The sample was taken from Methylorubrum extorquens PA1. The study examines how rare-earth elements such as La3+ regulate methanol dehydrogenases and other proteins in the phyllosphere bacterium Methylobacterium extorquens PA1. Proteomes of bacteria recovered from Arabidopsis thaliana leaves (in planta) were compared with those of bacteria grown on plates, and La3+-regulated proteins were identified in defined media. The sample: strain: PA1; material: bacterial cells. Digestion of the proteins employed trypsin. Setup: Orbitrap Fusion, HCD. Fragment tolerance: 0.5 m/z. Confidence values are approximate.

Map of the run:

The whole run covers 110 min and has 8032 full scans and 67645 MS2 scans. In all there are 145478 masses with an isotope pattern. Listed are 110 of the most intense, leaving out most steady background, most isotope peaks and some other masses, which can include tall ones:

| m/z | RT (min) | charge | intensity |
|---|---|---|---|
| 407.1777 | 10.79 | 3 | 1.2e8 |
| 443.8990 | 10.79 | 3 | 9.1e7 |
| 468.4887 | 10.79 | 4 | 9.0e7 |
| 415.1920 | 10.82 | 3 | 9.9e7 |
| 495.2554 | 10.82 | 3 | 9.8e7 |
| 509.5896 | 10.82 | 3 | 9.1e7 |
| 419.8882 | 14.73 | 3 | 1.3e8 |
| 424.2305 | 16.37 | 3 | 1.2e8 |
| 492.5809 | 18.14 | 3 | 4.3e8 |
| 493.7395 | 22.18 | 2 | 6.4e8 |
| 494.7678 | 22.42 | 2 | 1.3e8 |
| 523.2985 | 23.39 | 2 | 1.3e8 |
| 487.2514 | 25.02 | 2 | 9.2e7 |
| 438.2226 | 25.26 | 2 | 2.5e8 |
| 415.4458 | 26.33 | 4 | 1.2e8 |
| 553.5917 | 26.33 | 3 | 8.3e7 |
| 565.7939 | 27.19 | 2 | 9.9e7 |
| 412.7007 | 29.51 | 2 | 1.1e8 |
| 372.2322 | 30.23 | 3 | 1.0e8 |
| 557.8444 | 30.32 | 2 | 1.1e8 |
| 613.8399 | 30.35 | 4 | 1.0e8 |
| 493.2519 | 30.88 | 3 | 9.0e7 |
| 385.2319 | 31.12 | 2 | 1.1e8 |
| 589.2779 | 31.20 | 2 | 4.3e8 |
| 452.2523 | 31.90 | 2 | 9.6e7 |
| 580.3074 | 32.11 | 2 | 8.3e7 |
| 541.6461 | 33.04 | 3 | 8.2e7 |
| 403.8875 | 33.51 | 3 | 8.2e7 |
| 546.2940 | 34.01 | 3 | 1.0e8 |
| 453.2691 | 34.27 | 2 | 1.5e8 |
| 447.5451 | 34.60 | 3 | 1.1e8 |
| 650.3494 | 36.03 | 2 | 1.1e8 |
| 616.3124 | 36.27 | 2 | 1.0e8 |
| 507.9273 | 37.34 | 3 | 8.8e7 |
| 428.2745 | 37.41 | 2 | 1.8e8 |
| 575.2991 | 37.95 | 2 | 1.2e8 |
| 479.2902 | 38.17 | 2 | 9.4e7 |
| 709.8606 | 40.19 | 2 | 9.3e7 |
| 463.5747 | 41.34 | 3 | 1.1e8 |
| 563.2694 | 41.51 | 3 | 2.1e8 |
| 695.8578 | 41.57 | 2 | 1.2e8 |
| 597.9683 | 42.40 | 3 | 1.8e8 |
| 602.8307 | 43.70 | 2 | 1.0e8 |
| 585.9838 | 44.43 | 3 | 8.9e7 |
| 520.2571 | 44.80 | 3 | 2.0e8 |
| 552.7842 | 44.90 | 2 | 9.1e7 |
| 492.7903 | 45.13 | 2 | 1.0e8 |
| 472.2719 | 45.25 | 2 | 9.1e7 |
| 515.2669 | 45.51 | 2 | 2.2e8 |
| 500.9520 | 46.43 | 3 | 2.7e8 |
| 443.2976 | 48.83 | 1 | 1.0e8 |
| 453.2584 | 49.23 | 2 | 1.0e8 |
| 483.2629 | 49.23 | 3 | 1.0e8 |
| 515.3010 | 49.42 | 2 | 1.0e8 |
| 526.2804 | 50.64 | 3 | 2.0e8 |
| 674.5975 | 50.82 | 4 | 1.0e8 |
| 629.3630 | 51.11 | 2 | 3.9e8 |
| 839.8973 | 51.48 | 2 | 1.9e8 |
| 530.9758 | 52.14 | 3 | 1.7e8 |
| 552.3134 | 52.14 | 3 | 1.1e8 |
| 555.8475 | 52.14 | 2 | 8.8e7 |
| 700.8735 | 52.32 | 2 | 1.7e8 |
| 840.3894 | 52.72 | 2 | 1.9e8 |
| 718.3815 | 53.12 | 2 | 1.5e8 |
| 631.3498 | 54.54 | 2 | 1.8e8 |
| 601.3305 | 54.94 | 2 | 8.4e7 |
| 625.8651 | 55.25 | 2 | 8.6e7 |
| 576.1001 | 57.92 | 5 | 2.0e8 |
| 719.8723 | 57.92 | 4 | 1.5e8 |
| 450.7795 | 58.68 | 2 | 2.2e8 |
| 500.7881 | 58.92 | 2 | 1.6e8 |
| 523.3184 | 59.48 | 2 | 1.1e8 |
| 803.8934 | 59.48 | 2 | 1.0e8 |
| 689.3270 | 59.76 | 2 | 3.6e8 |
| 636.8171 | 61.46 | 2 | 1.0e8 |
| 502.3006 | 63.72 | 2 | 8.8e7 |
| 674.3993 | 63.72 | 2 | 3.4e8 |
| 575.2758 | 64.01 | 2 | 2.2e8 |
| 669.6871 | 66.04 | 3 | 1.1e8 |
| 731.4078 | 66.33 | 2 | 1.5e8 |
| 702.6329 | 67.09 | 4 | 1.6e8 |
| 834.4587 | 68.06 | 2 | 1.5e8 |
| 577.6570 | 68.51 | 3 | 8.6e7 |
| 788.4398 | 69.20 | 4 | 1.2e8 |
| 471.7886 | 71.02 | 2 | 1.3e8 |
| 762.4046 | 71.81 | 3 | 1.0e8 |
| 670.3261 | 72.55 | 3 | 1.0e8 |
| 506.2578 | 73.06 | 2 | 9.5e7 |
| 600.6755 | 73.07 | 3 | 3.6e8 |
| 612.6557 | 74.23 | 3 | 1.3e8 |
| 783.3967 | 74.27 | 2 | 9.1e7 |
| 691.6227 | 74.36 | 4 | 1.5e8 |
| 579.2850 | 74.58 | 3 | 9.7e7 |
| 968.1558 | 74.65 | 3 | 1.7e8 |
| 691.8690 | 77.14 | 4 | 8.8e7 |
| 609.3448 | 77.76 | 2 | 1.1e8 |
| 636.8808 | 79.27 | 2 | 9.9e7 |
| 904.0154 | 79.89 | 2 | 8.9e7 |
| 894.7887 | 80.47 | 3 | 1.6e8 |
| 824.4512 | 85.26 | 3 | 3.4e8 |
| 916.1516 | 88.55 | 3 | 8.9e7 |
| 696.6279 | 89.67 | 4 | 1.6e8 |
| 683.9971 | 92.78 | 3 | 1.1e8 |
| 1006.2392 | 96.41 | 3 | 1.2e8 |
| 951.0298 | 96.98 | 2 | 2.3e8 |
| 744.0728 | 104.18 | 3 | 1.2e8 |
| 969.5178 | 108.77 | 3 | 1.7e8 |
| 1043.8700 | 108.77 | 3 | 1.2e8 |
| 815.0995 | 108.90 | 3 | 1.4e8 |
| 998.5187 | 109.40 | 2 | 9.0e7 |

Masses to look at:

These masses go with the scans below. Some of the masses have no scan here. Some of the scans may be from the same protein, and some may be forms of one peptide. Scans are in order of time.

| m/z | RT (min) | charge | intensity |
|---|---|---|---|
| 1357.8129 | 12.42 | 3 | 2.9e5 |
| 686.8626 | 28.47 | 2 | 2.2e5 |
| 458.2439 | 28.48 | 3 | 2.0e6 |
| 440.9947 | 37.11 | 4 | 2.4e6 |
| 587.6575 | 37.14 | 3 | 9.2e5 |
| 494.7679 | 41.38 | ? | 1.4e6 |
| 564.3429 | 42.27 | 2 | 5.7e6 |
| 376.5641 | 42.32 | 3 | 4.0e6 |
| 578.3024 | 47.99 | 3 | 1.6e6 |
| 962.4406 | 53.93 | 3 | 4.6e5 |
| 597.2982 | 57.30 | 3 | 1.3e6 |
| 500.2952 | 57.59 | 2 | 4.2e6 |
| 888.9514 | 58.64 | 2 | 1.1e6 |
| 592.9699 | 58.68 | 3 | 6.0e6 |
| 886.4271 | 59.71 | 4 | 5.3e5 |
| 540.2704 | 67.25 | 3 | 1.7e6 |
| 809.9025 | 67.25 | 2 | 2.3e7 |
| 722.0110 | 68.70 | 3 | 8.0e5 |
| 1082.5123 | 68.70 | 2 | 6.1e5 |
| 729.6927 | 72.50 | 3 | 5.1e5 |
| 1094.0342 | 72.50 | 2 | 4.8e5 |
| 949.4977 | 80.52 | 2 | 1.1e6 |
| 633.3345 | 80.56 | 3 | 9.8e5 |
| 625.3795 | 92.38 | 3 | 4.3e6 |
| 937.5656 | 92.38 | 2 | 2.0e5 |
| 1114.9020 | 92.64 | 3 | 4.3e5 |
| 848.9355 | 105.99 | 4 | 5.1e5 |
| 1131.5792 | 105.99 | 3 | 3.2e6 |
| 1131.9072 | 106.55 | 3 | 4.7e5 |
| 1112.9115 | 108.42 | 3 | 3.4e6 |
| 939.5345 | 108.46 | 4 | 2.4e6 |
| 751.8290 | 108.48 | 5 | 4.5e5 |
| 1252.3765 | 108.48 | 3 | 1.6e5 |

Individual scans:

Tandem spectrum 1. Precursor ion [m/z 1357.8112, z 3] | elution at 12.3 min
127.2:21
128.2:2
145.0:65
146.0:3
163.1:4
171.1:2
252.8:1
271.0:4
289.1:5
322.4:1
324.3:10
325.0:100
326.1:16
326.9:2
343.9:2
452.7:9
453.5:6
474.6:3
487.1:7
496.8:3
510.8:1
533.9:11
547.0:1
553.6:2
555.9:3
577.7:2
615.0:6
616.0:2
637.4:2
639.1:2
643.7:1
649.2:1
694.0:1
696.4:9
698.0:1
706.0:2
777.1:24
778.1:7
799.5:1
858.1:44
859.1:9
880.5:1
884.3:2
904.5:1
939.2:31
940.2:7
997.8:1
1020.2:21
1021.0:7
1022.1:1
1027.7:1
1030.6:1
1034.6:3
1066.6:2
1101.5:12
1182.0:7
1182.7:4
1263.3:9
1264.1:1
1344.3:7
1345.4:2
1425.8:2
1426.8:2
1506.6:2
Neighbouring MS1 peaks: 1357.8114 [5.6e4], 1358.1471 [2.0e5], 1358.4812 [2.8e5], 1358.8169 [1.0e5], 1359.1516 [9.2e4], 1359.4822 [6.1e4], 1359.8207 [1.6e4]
Ions assigned: no assignments
Suggested sequence: no peptide assigned

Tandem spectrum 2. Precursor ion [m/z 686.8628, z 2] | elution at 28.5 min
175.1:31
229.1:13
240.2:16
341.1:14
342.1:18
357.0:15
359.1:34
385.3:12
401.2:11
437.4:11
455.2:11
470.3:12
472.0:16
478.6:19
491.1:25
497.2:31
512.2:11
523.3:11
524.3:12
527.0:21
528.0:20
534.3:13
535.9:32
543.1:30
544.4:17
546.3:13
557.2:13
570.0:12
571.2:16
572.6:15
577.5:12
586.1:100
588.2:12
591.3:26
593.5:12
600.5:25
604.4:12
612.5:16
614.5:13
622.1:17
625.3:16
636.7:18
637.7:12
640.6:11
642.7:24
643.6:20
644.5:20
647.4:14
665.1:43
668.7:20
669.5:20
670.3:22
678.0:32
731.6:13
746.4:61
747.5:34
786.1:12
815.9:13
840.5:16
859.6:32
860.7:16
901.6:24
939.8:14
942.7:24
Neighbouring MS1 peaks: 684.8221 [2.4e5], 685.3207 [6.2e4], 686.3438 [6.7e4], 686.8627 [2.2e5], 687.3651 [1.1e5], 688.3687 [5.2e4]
Ions assigned: 604.4 [y6]; 901.6 [y9]; 586.1 [y11 2+]; 359.1 [b3]; 472.0 [b4]; 840.5 [b8]; 229.1 [y2-NH3]; 341.1 [b3-H2O]; 342.1 [b3-NH3]; 455.2 [b4-NH3]; 175.1 [y1 or a2]; 678.0 [p-H2O 2+]
Suggested sequence: SDRLPAEAVTSAR
Confidence: near certain, 99%

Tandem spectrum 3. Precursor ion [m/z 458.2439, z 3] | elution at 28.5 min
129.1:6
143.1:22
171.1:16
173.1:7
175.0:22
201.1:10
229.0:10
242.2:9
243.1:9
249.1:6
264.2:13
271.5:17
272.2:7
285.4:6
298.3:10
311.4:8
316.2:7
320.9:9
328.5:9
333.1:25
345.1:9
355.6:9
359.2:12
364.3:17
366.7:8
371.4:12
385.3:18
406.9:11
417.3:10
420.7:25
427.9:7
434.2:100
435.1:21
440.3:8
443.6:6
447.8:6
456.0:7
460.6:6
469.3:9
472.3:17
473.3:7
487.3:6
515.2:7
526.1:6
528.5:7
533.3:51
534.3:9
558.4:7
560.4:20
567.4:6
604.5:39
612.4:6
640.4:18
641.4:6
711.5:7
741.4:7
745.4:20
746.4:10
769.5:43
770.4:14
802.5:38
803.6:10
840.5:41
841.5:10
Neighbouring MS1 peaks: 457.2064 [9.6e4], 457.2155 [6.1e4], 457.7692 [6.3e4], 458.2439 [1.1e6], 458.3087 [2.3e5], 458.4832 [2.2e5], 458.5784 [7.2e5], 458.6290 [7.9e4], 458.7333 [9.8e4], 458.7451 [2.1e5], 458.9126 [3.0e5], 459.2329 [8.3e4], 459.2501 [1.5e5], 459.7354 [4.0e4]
The same neutral mass as scan 2, in a different charge state and at about the same time. Recurring here: that scan's b3, b4, b8 and y6.
Ions assigned: 333.1 [y3]; 434.2 [y4]; 533.3 [y5]; 604.5 [y6]; 359.2 [b3]; 472.3 [b4]; 285.4 [b5 2+]; 640.4 [b6]; 320.9 [b6 2+]; 769.5 [b7]; 840.5 [b8]; 420.7 [b8 2+]; 316.2 [y3-NH3]; 417.3 [y4-NH3]; 175.0 [y1 or a2]; 435.1 [y4 isotope]; 473.3 [b4 isotope]; 534.3 [y5 isotope]; 641.4 [b6 isotope]; 770.4 [b7 isotope]; 841.5 [b8 isotope]
Suggested sequence: SDRLPAEAVTSAR
Confidence: near certain, 99%

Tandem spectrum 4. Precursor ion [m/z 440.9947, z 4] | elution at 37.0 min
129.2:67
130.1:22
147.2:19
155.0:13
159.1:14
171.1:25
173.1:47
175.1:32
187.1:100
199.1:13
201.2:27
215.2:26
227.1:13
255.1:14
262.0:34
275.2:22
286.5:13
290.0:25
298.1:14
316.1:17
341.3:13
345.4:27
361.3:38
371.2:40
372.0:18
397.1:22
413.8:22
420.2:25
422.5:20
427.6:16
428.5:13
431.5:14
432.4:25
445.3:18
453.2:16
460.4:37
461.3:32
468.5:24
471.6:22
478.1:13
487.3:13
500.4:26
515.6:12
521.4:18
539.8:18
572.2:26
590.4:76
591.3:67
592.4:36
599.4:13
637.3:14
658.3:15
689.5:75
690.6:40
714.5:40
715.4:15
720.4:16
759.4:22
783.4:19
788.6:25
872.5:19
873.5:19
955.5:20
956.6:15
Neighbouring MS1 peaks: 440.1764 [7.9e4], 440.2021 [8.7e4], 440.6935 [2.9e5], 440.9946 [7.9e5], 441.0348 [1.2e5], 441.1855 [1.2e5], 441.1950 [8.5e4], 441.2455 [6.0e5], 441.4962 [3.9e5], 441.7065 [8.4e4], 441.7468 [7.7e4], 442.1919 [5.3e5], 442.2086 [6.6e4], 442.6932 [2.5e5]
Ions assigned: 147.2 [y1]; 275.2 [y2]; 461.3 [y4]; 590.4 [y5]; 689.5 [y6]; 345.4 [y6 2+]; 788.6 [y7]; 445.3 [y8 2+]; 215.2 [b2]; 371.2 [b3]; 599.4 [b5]; 714.5 [b6]; 872.5 [b8]; 487.3 [b9 2+]; 129.2 [y1-H2O]; 955.5 [b9-H2O]; 187.1 [a2]; 690.6 [y6 isotope]; 715.4 [b6 isotope]; 956.6 [b9-H2O isotope]
Suggested sequence: TIRPMDSATVVESVKK
Confidence: near certain, 99%

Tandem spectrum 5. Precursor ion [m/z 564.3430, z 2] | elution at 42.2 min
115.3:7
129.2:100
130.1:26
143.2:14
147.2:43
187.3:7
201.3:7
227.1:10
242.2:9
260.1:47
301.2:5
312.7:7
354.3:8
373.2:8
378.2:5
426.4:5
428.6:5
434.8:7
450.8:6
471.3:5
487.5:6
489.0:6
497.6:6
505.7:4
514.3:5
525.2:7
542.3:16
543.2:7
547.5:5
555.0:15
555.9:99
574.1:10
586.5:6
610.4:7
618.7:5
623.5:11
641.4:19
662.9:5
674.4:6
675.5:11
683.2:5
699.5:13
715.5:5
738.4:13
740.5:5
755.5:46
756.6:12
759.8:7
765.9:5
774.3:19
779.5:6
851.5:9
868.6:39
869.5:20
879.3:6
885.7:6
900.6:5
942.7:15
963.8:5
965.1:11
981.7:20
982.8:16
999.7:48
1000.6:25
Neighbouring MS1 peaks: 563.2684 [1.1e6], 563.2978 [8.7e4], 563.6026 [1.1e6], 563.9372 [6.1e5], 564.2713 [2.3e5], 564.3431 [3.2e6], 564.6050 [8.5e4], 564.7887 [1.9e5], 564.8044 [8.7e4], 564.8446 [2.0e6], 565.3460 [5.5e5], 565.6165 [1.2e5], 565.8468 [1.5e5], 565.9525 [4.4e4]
Ions assigned: 147.2 [y1]; 260.1 [y2]; 373.2 [y3]; 487.5 [y4]; 586.5 [y5]; 699.5 [y6]; 885.7 [y8]; 942.7 [y9]; 999.7 [y10]; 542.3 [b6]; 641.4 [b7]; 755.5 [b8]; 868.6 [b9]; 981.7 [b10]; 129.2 [y1-H2O]; 242.2 [y2-H2O]; 623.5 [b7-H2O]; 738.4 [b8-NH3]; 851.5 [b9-NH3]; 963.8 [b10-H2O]; 543.2 [b6 isotope]; 756.6 [b8 isotope]; 869.5 [b9 isotope]; 982.8 [b10 isotope]; 1000.6 [y10 isotope]
Suggested sequence: KGGGEIVNLLK
Confidence: near certain, 99%

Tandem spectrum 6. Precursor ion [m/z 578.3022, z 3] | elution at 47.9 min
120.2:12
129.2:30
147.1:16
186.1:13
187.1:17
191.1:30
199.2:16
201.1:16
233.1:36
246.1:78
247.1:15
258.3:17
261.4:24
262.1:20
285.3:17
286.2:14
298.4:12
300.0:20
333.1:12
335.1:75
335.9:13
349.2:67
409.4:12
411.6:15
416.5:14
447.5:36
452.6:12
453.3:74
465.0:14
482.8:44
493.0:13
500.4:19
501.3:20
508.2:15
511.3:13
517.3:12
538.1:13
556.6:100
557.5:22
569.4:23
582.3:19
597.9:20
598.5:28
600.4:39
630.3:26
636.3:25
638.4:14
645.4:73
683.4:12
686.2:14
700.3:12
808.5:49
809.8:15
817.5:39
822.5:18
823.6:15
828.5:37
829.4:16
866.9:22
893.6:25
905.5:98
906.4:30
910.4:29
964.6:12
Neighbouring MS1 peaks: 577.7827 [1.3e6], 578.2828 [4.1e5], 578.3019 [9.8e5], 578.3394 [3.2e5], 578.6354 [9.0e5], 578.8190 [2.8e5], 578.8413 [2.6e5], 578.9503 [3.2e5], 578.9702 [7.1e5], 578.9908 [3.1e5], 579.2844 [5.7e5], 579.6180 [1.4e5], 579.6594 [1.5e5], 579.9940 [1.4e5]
Ions assigned: 147.1 [y1]; 645.4 [y6]; 808.5 [y7]; 905.5 [y8]; 453.3 [y8 2+]; 817.5 [y15 2+]; 201.1 [b2]; 501.3 [b5]; 600.4 [b6]; 349.2 [b7 2+]; 828.5 [b8]; 829.4 [b8 isotope]; 906.4 [y8 isotope]
Suggested sequence: VTGKDVPMPYAANLEK
Confidence: near certain, 99%

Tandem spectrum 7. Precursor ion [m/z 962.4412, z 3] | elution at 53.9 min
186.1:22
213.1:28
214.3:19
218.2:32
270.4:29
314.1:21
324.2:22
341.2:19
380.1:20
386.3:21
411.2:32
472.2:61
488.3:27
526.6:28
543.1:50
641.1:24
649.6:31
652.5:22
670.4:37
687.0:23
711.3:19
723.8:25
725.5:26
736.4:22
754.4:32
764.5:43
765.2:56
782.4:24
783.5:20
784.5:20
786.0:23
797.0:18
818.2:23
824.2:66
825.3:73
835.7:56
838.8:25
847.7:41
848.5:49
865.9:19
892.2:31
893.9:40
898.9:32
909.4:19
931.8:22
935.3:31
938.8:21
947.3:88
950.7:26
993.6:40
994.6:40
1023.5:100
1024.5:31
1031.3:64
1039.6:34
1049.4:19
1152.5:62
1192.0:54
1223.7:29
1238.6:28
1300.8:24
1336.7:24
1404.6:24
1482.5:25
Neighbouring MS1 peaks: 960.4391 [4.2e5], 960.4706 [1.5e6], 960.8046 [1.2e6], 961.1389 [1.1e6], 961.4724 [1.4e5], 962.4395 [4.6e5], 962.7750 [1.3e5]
Ions assigned: no assignments
Suggested sequence: no peptide assigned

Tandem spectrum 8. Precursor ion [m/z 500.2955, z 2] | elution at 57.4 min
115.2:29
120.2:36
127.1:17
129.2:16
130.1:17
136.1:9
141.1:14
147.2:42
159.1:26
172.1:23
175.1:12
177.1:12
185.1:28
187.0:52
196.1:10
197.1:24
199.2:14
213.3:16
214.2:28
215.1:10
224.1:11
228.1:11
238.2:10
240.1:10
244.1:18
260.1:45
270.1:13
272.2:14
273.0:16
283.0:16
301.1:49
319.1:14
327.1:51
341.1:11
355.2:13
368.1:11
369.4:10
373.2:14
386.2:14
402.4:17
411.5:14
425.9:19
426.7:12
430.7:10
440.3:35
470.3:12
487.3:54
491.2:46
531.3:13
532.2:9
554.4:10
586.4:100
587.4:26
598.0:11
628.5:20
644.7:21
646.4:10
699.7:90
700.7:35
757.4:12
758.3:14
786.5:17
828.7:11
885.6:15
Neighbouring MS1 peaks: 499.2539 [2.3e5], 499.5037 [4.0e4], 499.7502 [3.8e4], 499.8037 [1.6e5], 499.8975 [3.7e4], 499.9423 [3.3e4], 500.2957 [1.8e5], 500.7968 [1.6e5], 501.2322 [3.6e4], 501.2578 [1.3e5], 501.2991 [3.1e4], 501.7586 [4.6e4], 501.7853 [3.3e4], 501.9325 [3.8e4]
Compared with scan 5, the neutral mass is about 128.09 Da lighter. Shared peaks include scan 5's y1, y2, y3, y4, y5, y6 and y8.
Ions assigned: 147.2 [y1]; 260.1 [y2]; 373.2 [y3]; 487.3 [y4]; 586.4 [y5]; 699.7 [y6]; 828.7 [y7]; 885.6 [y8]; 115.2 [b2]; 172.1 [b3]; 301.1 [b4]; 130.1 [y1-NH3]; 355.2 [y3-H2O]; 470.3 [y4-NH3]; 283.0 [b4-H2O]; 491.2 [p-H2O 2+]; 587.4 [y5 isotope]; 700.7 [y6 isotope]
Suggested sequence: GGGEIVNLLK
Confidence: near certain, 99%

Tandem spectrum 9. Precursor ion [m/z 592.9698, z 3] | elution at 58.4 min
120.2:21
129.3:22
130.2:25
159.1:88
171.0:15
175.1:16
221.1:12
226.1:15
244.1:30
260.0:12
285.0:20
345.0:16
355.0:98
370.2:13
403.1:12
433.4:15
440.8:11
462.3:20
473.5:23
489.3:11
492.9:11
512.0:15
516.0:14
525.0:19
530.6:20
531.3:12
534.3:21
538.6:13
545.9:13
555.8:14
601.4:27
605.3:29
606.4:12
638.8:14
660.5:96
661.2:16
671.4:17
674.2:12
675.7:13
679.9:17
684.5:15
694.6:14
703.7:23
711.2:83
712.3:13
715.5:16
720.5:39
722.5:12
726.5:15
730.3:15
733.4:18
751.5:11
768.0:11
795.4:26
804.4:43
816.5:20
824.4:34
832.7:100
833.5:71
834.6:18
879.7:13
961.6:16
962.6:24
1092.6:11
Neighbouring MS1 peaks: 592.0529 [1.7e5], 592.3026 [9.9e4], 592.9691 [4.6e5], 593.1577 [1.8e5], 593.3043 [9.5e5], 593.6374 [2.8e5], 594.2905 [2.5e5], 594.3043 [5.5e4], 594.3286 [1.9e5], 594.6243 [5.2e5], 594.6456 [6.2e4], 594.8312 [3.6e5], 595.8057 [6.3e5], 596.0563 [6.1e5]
Ions assigned: 175.1 [y1]; 534.3 [y4]; 605.3 [y5]; 720.5 [y6]; 961.6 [y8]; 545.9 [y9 2+]; 660.5 [y11 2+]; 711.2 [y12 2+]; 832.7 [y14 2+]; 816.5 [b7]; 531.3 [a5]; 159.1 [Imm-W]; 606.4 [y5 isotope]
Suggested sequence: LGWTTQEKLDAMVER
Confidence: near certain, 99%

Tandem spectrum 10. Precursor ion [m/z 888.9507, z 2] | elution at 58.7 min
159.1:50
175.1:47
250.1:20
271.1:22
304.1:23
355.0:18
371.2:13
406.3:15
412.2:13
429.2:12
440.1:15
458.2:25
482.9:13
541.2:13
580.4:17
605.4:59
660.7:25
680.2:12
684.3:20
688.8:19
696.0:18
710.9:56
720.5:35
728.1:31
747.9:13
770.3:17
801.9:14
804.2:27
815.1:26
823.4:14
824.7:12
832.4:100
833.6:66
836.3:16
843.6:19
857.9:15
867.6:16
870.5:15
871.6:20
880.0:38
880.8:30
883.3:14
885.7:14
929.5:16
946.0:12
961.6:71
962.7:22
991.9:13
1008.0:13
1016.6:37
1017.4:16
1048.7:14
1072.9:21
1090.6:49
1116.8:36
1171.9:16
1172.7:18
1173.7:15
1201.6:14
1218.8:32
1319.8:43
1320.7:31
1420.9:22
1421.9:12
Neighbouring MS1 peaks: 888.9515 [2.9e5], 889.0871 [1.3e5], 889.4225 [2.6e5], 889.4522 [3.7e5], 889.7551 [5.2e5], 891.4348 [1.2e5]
Same neutral mass as scan 9, at another charge and at about the same time. The peaks in common include scan 9's y1, y5, y6, y8, y11 2+, y12 2+ and y14 2+.
Ions assigned: 175.1 [y1]; 304.1 [y2]; 605.4 [y5]; 720.5 [y6]; 961.6 [y8]; 1090.6 [y9]; 1218.8 [y10]; 1319.8 [y11]; 660.7 [y11 2+]; 1420.9 [y12]; 710.9 [y12 2+]; 804.2 [y13 2+]; 832.4 [y14 2+]; 458.2 [b4]; 1172.7 [b10]; 1201.6 [y10-NH3]; 541.2 [b5-H2O]; 880.0 [p-H2O 2+]; 159.1 [Imm-W]; 962.7 [y8 isotope]; 1173.7 [b10 isotope]; 1320.7 [y11 isotope]; 1421.9 [y12 isotope]
Suggested sequence: LGWTTQEKLDAMVER
Confidence: near certain, 99%

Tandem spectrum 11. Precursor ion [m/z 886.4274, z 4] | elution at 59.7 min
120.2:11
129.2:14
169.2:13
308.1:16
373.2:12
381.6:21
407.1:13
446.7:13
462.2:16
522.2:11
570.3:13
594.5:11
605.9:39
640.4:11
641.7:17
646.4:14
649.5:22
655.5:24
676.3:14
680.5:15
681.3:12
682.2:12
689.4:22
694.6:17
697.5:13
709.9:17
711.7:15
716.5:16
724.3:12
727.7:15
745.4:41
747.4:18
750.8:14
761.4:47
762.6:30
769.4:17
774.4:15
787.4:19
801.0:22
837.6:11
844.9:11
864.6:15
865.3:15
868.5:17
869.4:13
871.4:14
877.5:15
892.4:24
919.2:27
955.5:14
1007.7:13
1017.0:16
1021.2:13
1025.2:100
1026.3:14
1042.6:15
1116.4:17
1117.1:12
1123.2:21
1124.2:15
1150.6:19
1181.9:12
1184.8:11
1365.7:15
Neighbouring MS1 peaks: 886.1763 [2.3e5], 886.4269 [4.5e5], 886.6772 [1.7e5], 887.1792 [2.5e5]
Ions assigned: 462.2 [y4]; 745.4 [y7]; 892.4 [y8]; 1150.6 [y10]; 716.5 [b7]; 787.4 [b8]; 955.5 [b10]; 1042.6 [b11]; 605.9 [b13 2+]; 129.2 [y1-H2O]; 570.3 [b6-H2O or b12 2+]; 769.4 [b8-H2O or b16 2+]; 120.2 [Imm-F]
Suggested sequence: TGDDAQKAPASPAIITN(deam)KAPDPVMEEFPADSPMK picked at isotope +2
Confidence: very likely, 85%
Close rivals: TGDDAQKAPASPAIITNKAPDPVMEEFPADSPMK picked at isotope +3 [long shot, 5%]

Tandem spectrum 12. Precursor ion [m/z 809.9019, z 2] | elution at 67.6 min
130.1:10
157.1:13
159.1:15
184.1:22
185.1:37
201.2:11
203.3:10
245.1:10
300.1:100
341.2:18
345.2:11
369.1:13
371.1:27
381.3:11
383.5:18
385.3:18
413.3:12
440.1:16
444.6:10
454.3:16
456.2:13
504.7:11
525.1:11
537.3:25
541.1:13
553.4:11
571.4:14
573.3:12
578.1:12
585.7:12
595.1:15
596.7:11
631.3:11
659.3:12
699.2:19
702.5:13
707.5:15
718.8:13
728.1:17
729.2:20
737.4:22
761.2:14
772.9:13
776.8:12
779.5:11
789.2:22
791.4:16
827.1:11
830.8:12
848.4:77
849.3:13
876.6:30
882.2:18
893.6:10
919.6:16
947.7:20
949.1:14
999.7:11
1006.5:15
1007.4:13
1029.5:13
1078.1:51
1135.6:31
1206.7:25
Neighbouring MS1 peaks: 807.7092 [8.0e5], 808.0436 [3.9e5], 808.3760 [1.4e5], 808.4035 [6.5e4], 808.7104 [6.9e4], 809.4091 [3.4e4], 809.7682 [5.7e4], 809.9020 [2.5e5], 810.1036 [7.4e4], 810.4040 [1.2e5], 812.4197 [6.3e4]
Ions assigned: 537.3 [y5]; 848.4 [y8]; 919.6 [y9]; 1006.5 [y10]; 1135.6 [y11]; 1206.7 [y12]; 185.1 [b2]; 300.1 [b3]; 413.3 [b4]; 130.1 [y1-NH3]; 201.2 [y2-NH3]; 157.1 [a2]; 385.3 [a4]; 456.2 [a5]; 849.3 [y8 isotope]
Suggested sequence: ALDIAESAPVDGFDAK
Confidence: near certain, 99%

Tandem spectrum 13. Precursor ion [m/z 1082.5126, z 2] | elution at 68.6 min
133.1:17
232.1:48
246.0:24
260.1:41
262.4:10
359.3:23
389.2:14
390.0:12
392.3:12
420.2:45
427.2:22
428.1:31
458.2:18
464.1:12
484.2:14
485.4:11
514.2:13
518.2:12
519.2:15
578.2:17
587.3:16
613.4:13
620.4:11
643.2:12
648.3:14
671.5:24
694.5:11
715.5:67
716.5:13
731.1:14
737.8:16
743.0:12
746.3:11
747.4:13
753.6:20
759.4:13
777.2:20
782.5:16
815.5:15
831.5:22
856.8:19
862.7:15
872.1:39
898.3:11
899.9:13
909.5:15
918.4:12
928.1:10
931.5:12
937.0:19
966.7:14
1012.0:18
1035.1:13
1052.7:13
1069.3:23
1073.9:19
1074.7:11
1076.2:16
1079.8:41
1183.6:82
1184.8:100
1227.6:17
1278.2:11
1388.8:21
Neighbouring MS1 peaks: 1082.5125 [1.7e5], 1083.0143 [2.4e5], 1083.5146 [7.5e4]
Ions assigned: 246.0 [y2]; 458.2 [y4]; 587.3 [y5]; 715.5 [y7]; 1183.6 [y12]; 694.5 [y14 2+]; 260.1 [b2]; 420.2 [b3]; 519.2 [b4]; 648.3 [b5]; 777.2 [b6]; 133.1 [a1]; 232.1 [a2]; 392.3 [a3]; 716.5 [y7 isotope]
Suggested sequence: C(cam)VC(cam)VEEGFPQSGVGAEIVAR
Confidence: near certain, 99%

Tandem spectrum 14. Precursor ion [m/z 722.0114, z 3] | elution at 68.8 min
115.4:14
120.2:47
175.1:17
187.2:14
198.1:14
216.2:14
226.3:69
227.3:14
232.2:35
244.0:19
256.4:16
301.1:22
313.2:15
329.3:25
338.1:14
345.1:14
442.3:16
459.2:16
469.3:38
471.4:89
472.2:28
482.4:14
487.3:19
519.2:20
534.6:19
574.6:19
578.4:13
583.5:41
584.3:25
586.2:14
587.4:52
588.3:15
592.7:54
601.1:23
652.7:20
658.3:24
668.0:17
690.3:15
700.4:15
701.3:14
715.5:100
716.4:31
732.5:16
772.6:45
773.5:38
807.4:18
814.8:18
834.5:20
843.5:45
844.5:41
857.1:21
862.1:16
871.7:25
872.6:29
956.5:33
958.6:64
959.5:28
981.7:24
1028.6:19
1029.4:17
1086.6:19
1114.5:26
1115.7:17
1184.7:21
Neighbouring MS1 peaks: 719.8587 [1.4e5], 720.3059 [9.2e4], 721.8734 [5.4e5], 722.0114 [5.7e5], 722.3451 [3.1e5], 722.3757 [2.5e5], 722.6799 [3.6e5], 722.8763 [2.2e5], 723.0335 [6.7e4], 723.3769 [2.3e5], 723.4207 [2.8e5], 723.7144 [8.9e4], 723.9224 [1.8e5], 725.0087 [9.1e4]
Same neutral mass as scan 13, at another charge and at about the same time. Shared peaks include that scan's b4, y5 and y7.
Ions assigned: 175.1 [y1]; 345.1 [y3]; 587.4 [y5]; 658.3 [y6]; 715.5 [y7]; 871.7 [y9]; 958.6 [y10]; 1086.6 [y11]; 592.7 [y12 2+]; 519.2 [b4]; 834.5 [b7]; 232.2 [a2]; 120.2 [Imm-F]; 588.3 [y5 isotope]; 716.4 [y7 isotope]; 959.5 [y10 isotope]
Suggested sequence: C(cam)VC(cam)VEEGFPQSGVGAEIVAR
Confidence: near certain, 99%

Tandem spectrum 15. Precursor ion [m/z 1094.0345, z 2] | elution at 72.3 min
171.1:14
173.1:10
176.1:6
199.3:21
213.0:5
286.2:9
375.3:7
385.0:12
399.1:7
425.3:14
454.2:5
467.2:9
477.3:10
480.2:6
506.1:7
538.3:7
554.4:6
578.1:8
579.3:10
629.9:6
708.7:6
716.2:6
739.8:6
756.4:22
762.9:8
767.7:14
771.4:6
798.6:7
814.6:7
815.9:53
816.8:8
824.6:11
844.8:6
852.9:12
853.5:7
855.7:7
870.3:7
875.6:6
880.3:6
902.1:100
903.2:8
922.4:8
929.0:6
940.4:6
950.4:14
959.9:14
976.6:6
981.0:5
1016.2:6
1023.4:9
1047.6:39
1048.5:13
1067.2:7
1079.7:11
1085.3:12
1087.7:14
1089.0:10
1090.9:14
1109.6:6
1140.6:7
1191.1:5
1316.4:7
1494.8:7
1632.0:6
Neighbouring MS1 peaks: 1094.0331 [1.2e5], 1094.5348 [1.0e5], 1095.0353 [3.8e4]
Ions assigned: 173.1 [y2]; 950.4 [y10]; 1047.6 [y11]; 902.1 [y18 2+]; 959.9 [y19 2+]; 199.3 [b2]; 579.3 [b6]; 922.4 [b9]; 1140.6 [b11]; 171.1 [a2]; 454.2 [a5]; 385.0 [b4 or y4-H2O]; 1085.3 [p-H2O 2+]; 1048.5 [y11 isotope]
Suggested sequence: VVADPPDDLFAPPGPKPADDPG
Confidence: very likely, 90%

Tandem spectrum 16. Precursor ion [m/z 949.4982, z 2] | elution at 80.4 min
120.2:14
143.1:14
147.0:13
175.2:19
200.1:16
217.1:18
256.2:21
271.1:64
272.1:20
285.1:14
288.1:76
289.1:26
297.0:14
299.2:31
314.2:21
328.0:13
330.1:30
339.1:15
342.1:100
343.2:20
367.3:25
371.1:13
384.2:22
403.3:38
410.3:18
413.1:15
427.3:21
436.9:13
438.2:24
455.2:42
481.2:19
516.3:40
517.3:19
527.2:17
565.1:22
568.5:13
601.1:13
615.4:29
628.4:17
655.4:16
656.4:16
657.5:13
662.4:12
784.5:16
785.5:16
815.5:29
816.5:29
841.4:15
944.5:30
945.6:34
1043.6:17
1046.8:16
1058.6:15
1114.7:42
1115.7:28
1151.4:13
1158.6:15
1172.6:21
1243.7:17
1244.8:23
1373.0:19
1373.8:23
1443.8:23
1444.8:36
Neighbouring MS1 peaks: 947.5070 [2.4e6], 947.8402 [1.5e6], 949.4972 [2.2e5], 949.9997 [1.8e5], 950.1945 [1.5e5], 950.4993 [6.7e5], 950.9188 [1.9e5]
Ions assigned: 175.2 [y1]; 288.1 [y2]; 403.3 [y3]; 516.3 [y4]; 615.4 [y5]; 815.5 [y7]; 944.5 [y8]; 1114.7 [y10]; 1243.7 [y11]; 1443.8 [y13]; 143.1 [b2]; 271.1 [b3]; 342.1 [b4]; 455.2 [b5]; 655.4 [b7]; 784.5 [b8]; 841.4 [b9]; 438.2 [b5-NH3]; 314.2 [a4]; 427.3 [a5]; 1115.7 [y10 isotope]
Suggested sequence: AAQALAEEGIEAEVIDLR
Confidence: near certain, 99%

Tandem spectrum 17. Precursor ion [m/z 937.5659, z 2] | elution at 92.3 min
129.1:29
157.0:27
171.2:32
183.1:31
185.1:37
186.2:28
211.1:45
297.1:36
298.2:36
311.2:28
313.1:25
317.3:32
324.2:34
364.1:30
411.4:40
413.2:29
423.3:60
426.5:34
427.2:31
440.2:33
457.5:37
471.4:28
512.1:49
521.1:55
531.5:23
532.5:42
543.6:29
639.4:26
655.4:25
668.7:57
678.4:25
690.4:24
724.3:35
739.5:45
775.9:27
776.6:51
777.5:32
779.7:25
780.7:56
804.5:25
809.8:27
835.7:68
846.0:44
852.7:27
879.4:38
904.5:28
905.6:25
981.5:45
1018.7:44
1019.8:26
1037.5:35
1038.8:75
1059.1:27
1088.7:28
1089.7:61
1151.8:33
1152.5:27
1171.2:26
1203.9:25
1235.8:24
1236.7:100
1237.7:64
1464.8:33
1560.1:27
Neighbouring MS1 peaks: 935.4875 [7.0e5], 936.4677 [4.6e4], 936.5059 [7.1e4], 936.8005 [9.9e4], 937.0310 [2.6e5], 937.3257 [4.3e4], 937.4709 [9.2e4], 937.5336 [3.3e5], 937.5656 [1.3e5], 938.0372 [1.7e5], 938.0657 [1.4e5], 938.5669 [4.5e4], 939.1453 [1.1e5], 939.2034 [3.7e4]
Ions assigned: 317.3 [y3]; 1037.5 [y11]; 668.7 [y14 2+]; 846.0 [y18 2+]; 185.1 [b2]; 298.2 [b3]; 411.4 [b4]; 1236.7 [b14]; 779.7 [b17 2+]; 129.1 [y1-H2O]; 804.5 [y8-H2O]; 157.0 [a2]; 1237.7 [b14 isotope]
Suggested sequence: IALIGAGQIGGTLAHLAGLK
Confidence: very likely, 90%

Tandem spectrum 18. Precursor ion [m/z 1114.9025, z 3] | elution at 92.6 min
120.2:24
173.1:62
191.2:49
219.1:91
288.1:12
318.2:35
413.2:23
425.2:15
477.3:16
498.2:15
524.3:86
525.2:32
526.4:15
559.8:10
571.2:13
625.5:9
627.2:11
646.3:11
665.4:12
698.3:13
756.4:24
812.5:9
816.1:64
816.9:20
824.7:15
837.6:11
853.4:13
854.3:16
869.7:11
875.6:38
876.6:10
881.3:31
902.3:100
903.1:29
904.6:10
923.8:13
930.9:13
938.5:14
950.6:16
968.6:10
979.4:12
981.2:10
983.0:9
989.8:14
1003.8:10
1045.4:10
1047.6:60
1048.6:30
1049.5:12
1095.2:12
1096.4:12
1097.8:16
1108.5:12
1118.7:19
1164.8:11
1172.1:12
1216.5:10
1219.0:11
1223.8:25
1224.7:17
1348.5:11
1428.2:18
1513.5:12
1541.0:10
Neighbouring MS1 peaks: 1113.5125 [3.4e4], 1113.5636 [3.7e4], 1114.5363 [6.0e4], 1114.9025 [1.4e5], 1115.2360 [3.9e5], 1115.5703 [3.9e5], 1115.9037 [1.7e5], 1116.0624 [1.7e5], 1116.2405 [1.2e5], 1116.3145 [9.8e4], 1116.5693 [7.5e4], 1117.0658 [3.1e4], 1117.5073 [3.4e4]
Compared with scan 15, this peptide measures about 1155.63 Da heavier. Shared peaks include scan 15's y2, y11 and y18 2+.
Ions assigned: 173.1 [y2]; 288.1 [y3]; 571.2 [y6]; 853.4 [y9]; 1047.6 [y11]; 524.3 [y11 2+]; 1118.7 [y12]; 559.8 [y12 2+]; 902.3 [y18 2+]; 1513.5 [y31 2+]; 219.1 [b2]; 318.2 [b3]; 1541.0 [b16]; 983.0 [b20 2+]; 981.2 [b30 3+]; 191.2 [a2]; 950.6 [y10 or y19-H2O 2+]; 120.2 [Imm-F]; 1048.6 [y11 isotope]
Suggested sequence: AFVPSLDIAGGKVVADPPDDLFAPPGPKPADDPG
Confidence: very likely, 90%

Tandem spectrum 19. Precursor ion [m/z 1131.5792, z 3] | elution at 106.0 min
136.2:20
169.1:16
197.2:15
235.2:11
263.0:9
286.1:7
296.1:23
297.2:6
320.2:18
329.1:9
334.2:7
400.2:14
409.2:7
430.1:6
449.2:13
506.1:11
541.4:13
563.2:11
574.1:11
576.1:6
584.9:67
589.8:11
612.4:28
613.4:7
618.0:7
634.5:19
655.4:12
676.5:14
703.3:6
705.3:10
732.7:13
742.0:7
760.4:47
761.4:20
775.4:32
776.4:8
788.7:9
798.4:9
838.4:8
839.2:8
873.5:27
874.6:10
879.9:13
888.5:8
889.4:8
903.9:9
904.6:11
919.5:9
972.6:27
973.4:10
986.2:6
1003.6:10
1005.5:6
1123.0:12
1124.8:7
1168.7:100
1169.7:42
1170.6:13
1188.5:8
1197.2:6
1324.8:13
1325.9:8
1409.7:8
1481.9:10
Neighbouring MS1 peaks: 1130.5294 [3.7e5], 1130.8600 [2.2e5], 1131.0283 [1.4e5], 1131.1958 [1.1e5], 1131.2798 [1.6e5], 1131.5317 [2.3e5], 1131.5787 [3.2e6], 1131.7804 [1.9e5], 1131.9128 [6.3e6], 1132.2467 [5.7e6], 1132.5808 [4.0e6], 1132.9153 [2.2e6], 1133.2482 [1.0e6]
Ions assigned: 703.3 [y6]; 760.4 [y7]; 873.5 [y8]; 972.6 [y9]; 1168.7 [y11]; 584.9 [y11 2+]; 634.5 [y12 2+]; 1324.8 [y13]; 541.4 [b5]; 612.4 [b6]; 775.4 [b7]; 888.5 [b8]; 1003.6 [b9]; 1188.5 [b11]; 676.5 [b12 2+]; 903.9 [b17 2+]; 286.1 [y2-H2O]; 136.2 [Imm-Y]; 613.4 [b6 isotope]; 761.4 [y7 isotope]; 776.4 [b7 isotope]; 874.6 [y8 isotope]; 1169.7 [y11 isotope]; 1325.9 [y13 isotope]
Suggested sequence: VLPC(cam)AAYLDGQYGIDGLYVGVPVVIGENGVER
Confidence: very likely, 90%

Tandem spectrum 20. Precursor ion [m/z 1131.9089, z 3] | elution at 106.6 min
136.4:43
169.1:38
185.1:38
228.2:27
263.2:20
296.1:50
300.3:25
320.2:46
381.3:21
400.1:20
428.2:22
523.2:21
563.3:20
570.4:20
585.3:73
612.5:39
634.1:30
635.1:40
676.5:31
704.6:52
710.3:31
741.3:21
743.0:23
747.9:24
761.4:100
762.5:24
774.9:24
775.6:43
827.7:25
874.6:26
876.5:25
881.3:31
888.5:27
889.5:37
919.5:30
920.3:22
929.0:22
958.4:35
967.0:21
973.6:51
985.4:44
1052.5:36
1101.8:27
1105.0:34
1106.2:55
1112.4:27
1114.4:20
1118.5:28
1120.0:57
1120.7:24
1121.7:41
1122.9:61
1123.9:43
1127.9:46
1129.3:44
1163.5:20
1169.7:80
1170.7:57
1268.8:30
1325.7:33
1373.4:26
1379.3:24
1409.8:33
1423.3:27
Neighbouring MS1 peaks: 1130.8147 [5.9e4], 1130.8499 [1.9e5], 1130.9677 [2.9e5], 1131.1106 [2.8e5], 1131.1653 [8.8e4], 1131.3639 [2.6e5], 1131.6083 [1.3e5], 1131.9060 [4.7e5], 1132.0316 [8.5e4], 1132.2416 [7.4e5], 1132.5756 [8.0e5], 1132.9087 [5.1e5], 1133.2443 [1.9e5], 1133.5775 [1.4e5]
Ions assigned: 704.6 [y6]; 761.4 [y7]; 381.3 [y7 2+]; 874.6 [y8]; 973.6 [y9]; 1169.7 [y11]; 1268.8 [y12]; 635.1 [y12 2+]; 1325.7 [y13]; 612.5 [b6]; 775.6 [b7]; 888.5 [b8]; 136.4 [Imm-Y]; 762.5 [y7 isotope]; 1170.7 [y11 isotope]
Suggested sequence: VLPC(cam)AAYLDGQYGIDGLYVGVPVVIGEN(deam)GVER
Confidence: toss-up, 40%

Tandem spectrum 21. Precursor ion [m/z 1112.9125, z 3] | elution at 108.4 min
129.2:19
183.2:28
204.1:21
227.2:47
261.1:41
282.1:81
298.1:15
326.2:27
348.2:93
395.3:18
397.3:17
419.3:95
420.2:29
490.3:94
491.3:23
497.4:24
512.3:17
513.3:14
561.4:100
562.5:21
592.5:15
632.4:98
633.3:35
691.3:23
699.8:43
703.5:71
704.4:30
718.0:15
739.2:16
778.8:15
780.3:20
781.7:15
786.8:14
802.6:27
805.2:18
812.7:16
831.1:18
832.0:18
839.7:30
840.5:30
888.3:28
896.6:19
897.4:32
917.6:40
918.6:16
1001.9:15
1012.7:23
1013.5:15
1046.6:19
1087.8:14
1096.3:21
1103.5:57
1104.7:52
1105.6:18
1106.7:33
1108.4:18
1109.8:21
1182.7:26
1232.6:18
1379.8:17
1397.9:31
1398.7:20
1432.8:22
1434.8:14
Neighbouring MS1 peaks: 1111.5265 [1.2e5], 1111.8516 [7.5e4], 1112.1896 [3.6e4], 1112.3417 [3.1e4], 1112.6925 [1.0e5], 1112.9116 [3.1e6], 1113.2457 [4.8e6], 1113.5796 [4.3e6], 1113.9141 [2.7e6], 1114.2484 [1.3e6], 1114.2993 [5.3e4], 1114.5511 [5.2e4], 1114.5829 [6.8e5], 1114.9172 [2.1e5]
Ions assigned: 204.1 [y2]; 261.1 [y3]; 348.2 [y4]; 419.3 [y5]; 490.3 [y6]; 561.4 [y7]; 632.4 [y8]; 703.5 [y9]; 802.6 [y10]; 917.6 [y11]; 1046.6 [y12]; 1103.5 [y13]; 1232.6 [y14]; 1432.8 [y16]; 227.2 [b2]; 326.2 [b3]; 397.3 [b4]; 512.3 [b5]; 1182.7 [b12]; 839.7 [b17 2+]; 896.6 [b18 2+]; 129.2 [y1-H2O]; 831.1 [b17-H2O 2+]; 1379.8 [b14-H2O or b28-H2O 2+]; 420.2 [y5 isotope]; 491.3 [y6 isotope]; 562.5 [y7 isotope]; 633.3 [y8 isotope]; 704.4 [y9 isotope]; 918.6 [y11 isotope]
Suggested sequence: ILVADGTENVAVNTPIAIIAEEGEDVAAAAASGGK
Confidence: near certain, 99%

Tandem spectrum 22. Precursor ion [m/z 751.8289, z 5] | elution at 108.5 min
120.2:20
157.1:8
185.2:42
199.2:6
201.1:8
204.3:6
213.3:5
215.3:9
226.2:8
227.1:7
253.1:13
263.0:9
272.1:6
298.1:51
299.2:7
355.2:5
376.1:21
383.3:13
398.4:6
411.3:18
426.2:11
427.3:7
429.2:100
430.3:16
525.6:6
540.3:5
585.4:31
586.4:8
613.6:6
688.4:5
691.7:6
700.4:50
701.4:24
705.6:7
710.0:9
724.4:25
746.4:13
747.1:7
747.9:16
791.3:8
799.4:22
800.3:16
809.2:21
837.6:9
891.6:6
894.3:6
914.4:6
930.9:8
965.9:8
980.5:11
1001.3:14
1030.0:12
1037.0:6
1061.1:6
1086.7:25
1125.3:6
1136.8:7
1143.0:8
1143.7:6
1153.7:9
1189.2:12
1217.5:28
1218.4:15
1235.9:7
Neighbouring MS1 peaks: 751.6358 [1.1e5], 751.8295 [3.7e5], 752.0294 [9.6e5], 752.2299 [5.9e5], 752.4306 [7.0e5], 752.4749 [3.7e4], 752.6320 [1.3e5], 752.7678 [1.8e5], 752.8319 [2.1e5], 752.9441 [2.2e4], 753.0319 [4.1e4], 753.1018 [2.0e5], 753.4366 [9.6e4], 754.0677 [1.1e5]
Relative to scan 17, the neutral mass is about 1880.99 Da heavier. Shared peaks include scan 17's b2, b3 and b4.
Ions assigned: 204.3 [y2]; 429.2 [y4]; 215.3 [y4 2+]; 585.4 [y6]; 700.4 [y7]; 799.4 [y8]; 185.2 [b2]; 298.1 [b3]; 411.3 [b4]; 724.4 [b8]; 837.6 [b9]; 157.1 [a2]; 383.3 [a4]; 120.2 [Imm-F]; 430.3 [y4 isotope]; 586.4 [y6 isotope]; 701.4 [y7 isotope]
Suggested sequence: IALIGAGQIGGTLAHLAGLKELGDVVLFDIVDGVPQGK
Confidence: very likely, 90%

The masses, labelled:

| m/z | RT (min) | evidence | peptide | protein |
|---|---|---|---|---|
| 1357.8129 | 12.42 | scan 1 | unassigned | - |
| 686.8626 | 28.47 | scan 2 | SDRLPAEAVTSAR | rimM |
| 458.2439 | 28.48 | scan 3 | SDRLPAEAVTSAR | rimM |
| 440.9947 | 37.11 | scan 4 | TIRPMDSATVVESVKK | pdhB |
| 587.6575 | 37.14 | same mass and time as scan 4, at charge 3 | TIRPMDSATVVESVKK | pdhB |
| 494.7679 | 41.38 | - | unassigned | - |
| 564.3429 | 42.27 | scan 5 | KGGGEIVNLLK | mdh |
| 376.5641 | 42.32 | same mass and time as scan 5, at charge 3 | KGGGEIVNLLK | mdh |
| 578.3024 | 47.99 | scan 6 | VTGKDVPMPYAANLEK | pdhB |
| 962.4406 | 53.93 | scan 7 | unassigned | - |
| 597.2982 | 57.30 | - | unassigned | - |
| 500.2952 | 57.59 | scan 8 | GGGEIVNLLK | mdh |
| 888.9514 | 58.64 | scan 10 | LGWTTQEKLDAMVER | mdh |
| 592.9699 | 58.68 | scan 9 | LGWTTQEKLDAMVER | mdh |
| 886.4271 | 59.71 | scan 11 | TGDDAQKAPASPAIITN(deam)KAPDPVMEEFPADSPMK picked at isotope +2 | pdhB |
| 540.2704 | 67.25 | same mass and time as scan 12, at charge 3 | ALDIAESAPVDGFDAK | mdh |
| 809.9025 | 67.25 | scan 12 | ALDIAESAPVDGFDAK | mdh |
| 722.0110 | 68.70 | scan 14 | C(cam)VC(cam)VEEGFPQSGVGAEIVAR | pdhB |
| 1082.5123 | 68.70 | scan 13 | C(cam)VC(cam)VEEGFPQSGVGAEIVAR | pdhB |
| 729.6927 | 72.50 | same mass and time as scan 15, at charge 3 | VVADPPDDLFAPPGPKPADDPG | rimM |
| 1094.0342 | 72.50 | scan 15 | VVADPPDDLFAPPGPKPADDPG | rimM |
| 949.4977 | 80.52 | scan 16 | AAQALAEEGIEAEVIDLR | pdhB |
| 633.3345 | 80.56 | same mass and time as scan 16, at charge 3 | AAQALAEEGIEAEVIDLR | pdhB |
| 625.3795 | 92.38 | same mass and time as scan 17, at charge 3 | IALIGAGQIGGTLAHLAGLK | mdh |
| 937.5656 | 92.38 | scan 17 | IALIGAGQIGGTLAHLAGLK | mdh |
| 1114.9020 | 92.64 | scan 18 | AFVPSLDIAGGKVVADPPDDLFAPPGPKPADDPG | rimM |
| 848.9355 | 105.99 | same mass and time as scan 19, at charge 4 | VLPC(cam)AAYLDGQYGIDGLYVGVPVVIGENGVER | mdh |
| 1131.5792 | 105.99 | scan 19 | VLPC(cam)AAYLDGQYGIDGLYVGVPVVIGENGVER | mdh |
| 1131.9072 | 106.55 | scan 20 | VLPC(cam)AAYLDGQYGIDGLYVGVPVVIGEN(deam)GVER (only a guess) | mdh, if the peptide is right |
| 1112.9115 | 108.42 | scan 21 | ILVADGTENVAVNTPIAIIAEEGEDVAAAAASGGK | pdhB |
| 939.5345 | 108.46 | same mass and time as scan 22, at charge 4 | IALIGAGQIGGTLAHLAGLKELGDVVLFDIVDGVPQGK | mdh |
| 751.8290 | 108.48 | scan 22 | IALIGAGQIGGTLAHLAGLKELGDVVLFDIVDGVPQGK | mdh |
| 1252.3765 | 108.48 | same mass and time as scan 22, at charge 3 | IALIGAGQIGGTLAHLAGLKELGDVVLFDIVDGVPQGK | mdh |

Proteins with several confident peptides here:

- Scans 2, 3, 15 and 18: 3 peptides of Ribosome maturation factor RimM (rimM, A9W0G2, Methylorubrum extorquens). These scans cover residues 15-27 and 190-223 of its 223 residues.
- Scans 4, 6, 11, 13, 14, 16 and 21: 6 peptides of Pyruvate dehydrogenase E1 component subunit beta (pdhB, A0A2N9AQK6, Methylorubrum extorquens). These scans cover residues 59-93, 125-158, 376-409, 413-432 and 448-463 of its 482 residues.
- Scans 5, 8, 9, 10, 12, 17, 19 and 22: 7 peptides of Malate dehydrogenase (mdh, A9W386, Methylorubrum extorquens). These scans cover residues 6-59, 200-214, 217-227 and 253-284 of its 320 residues. Scan 20 may belong here too.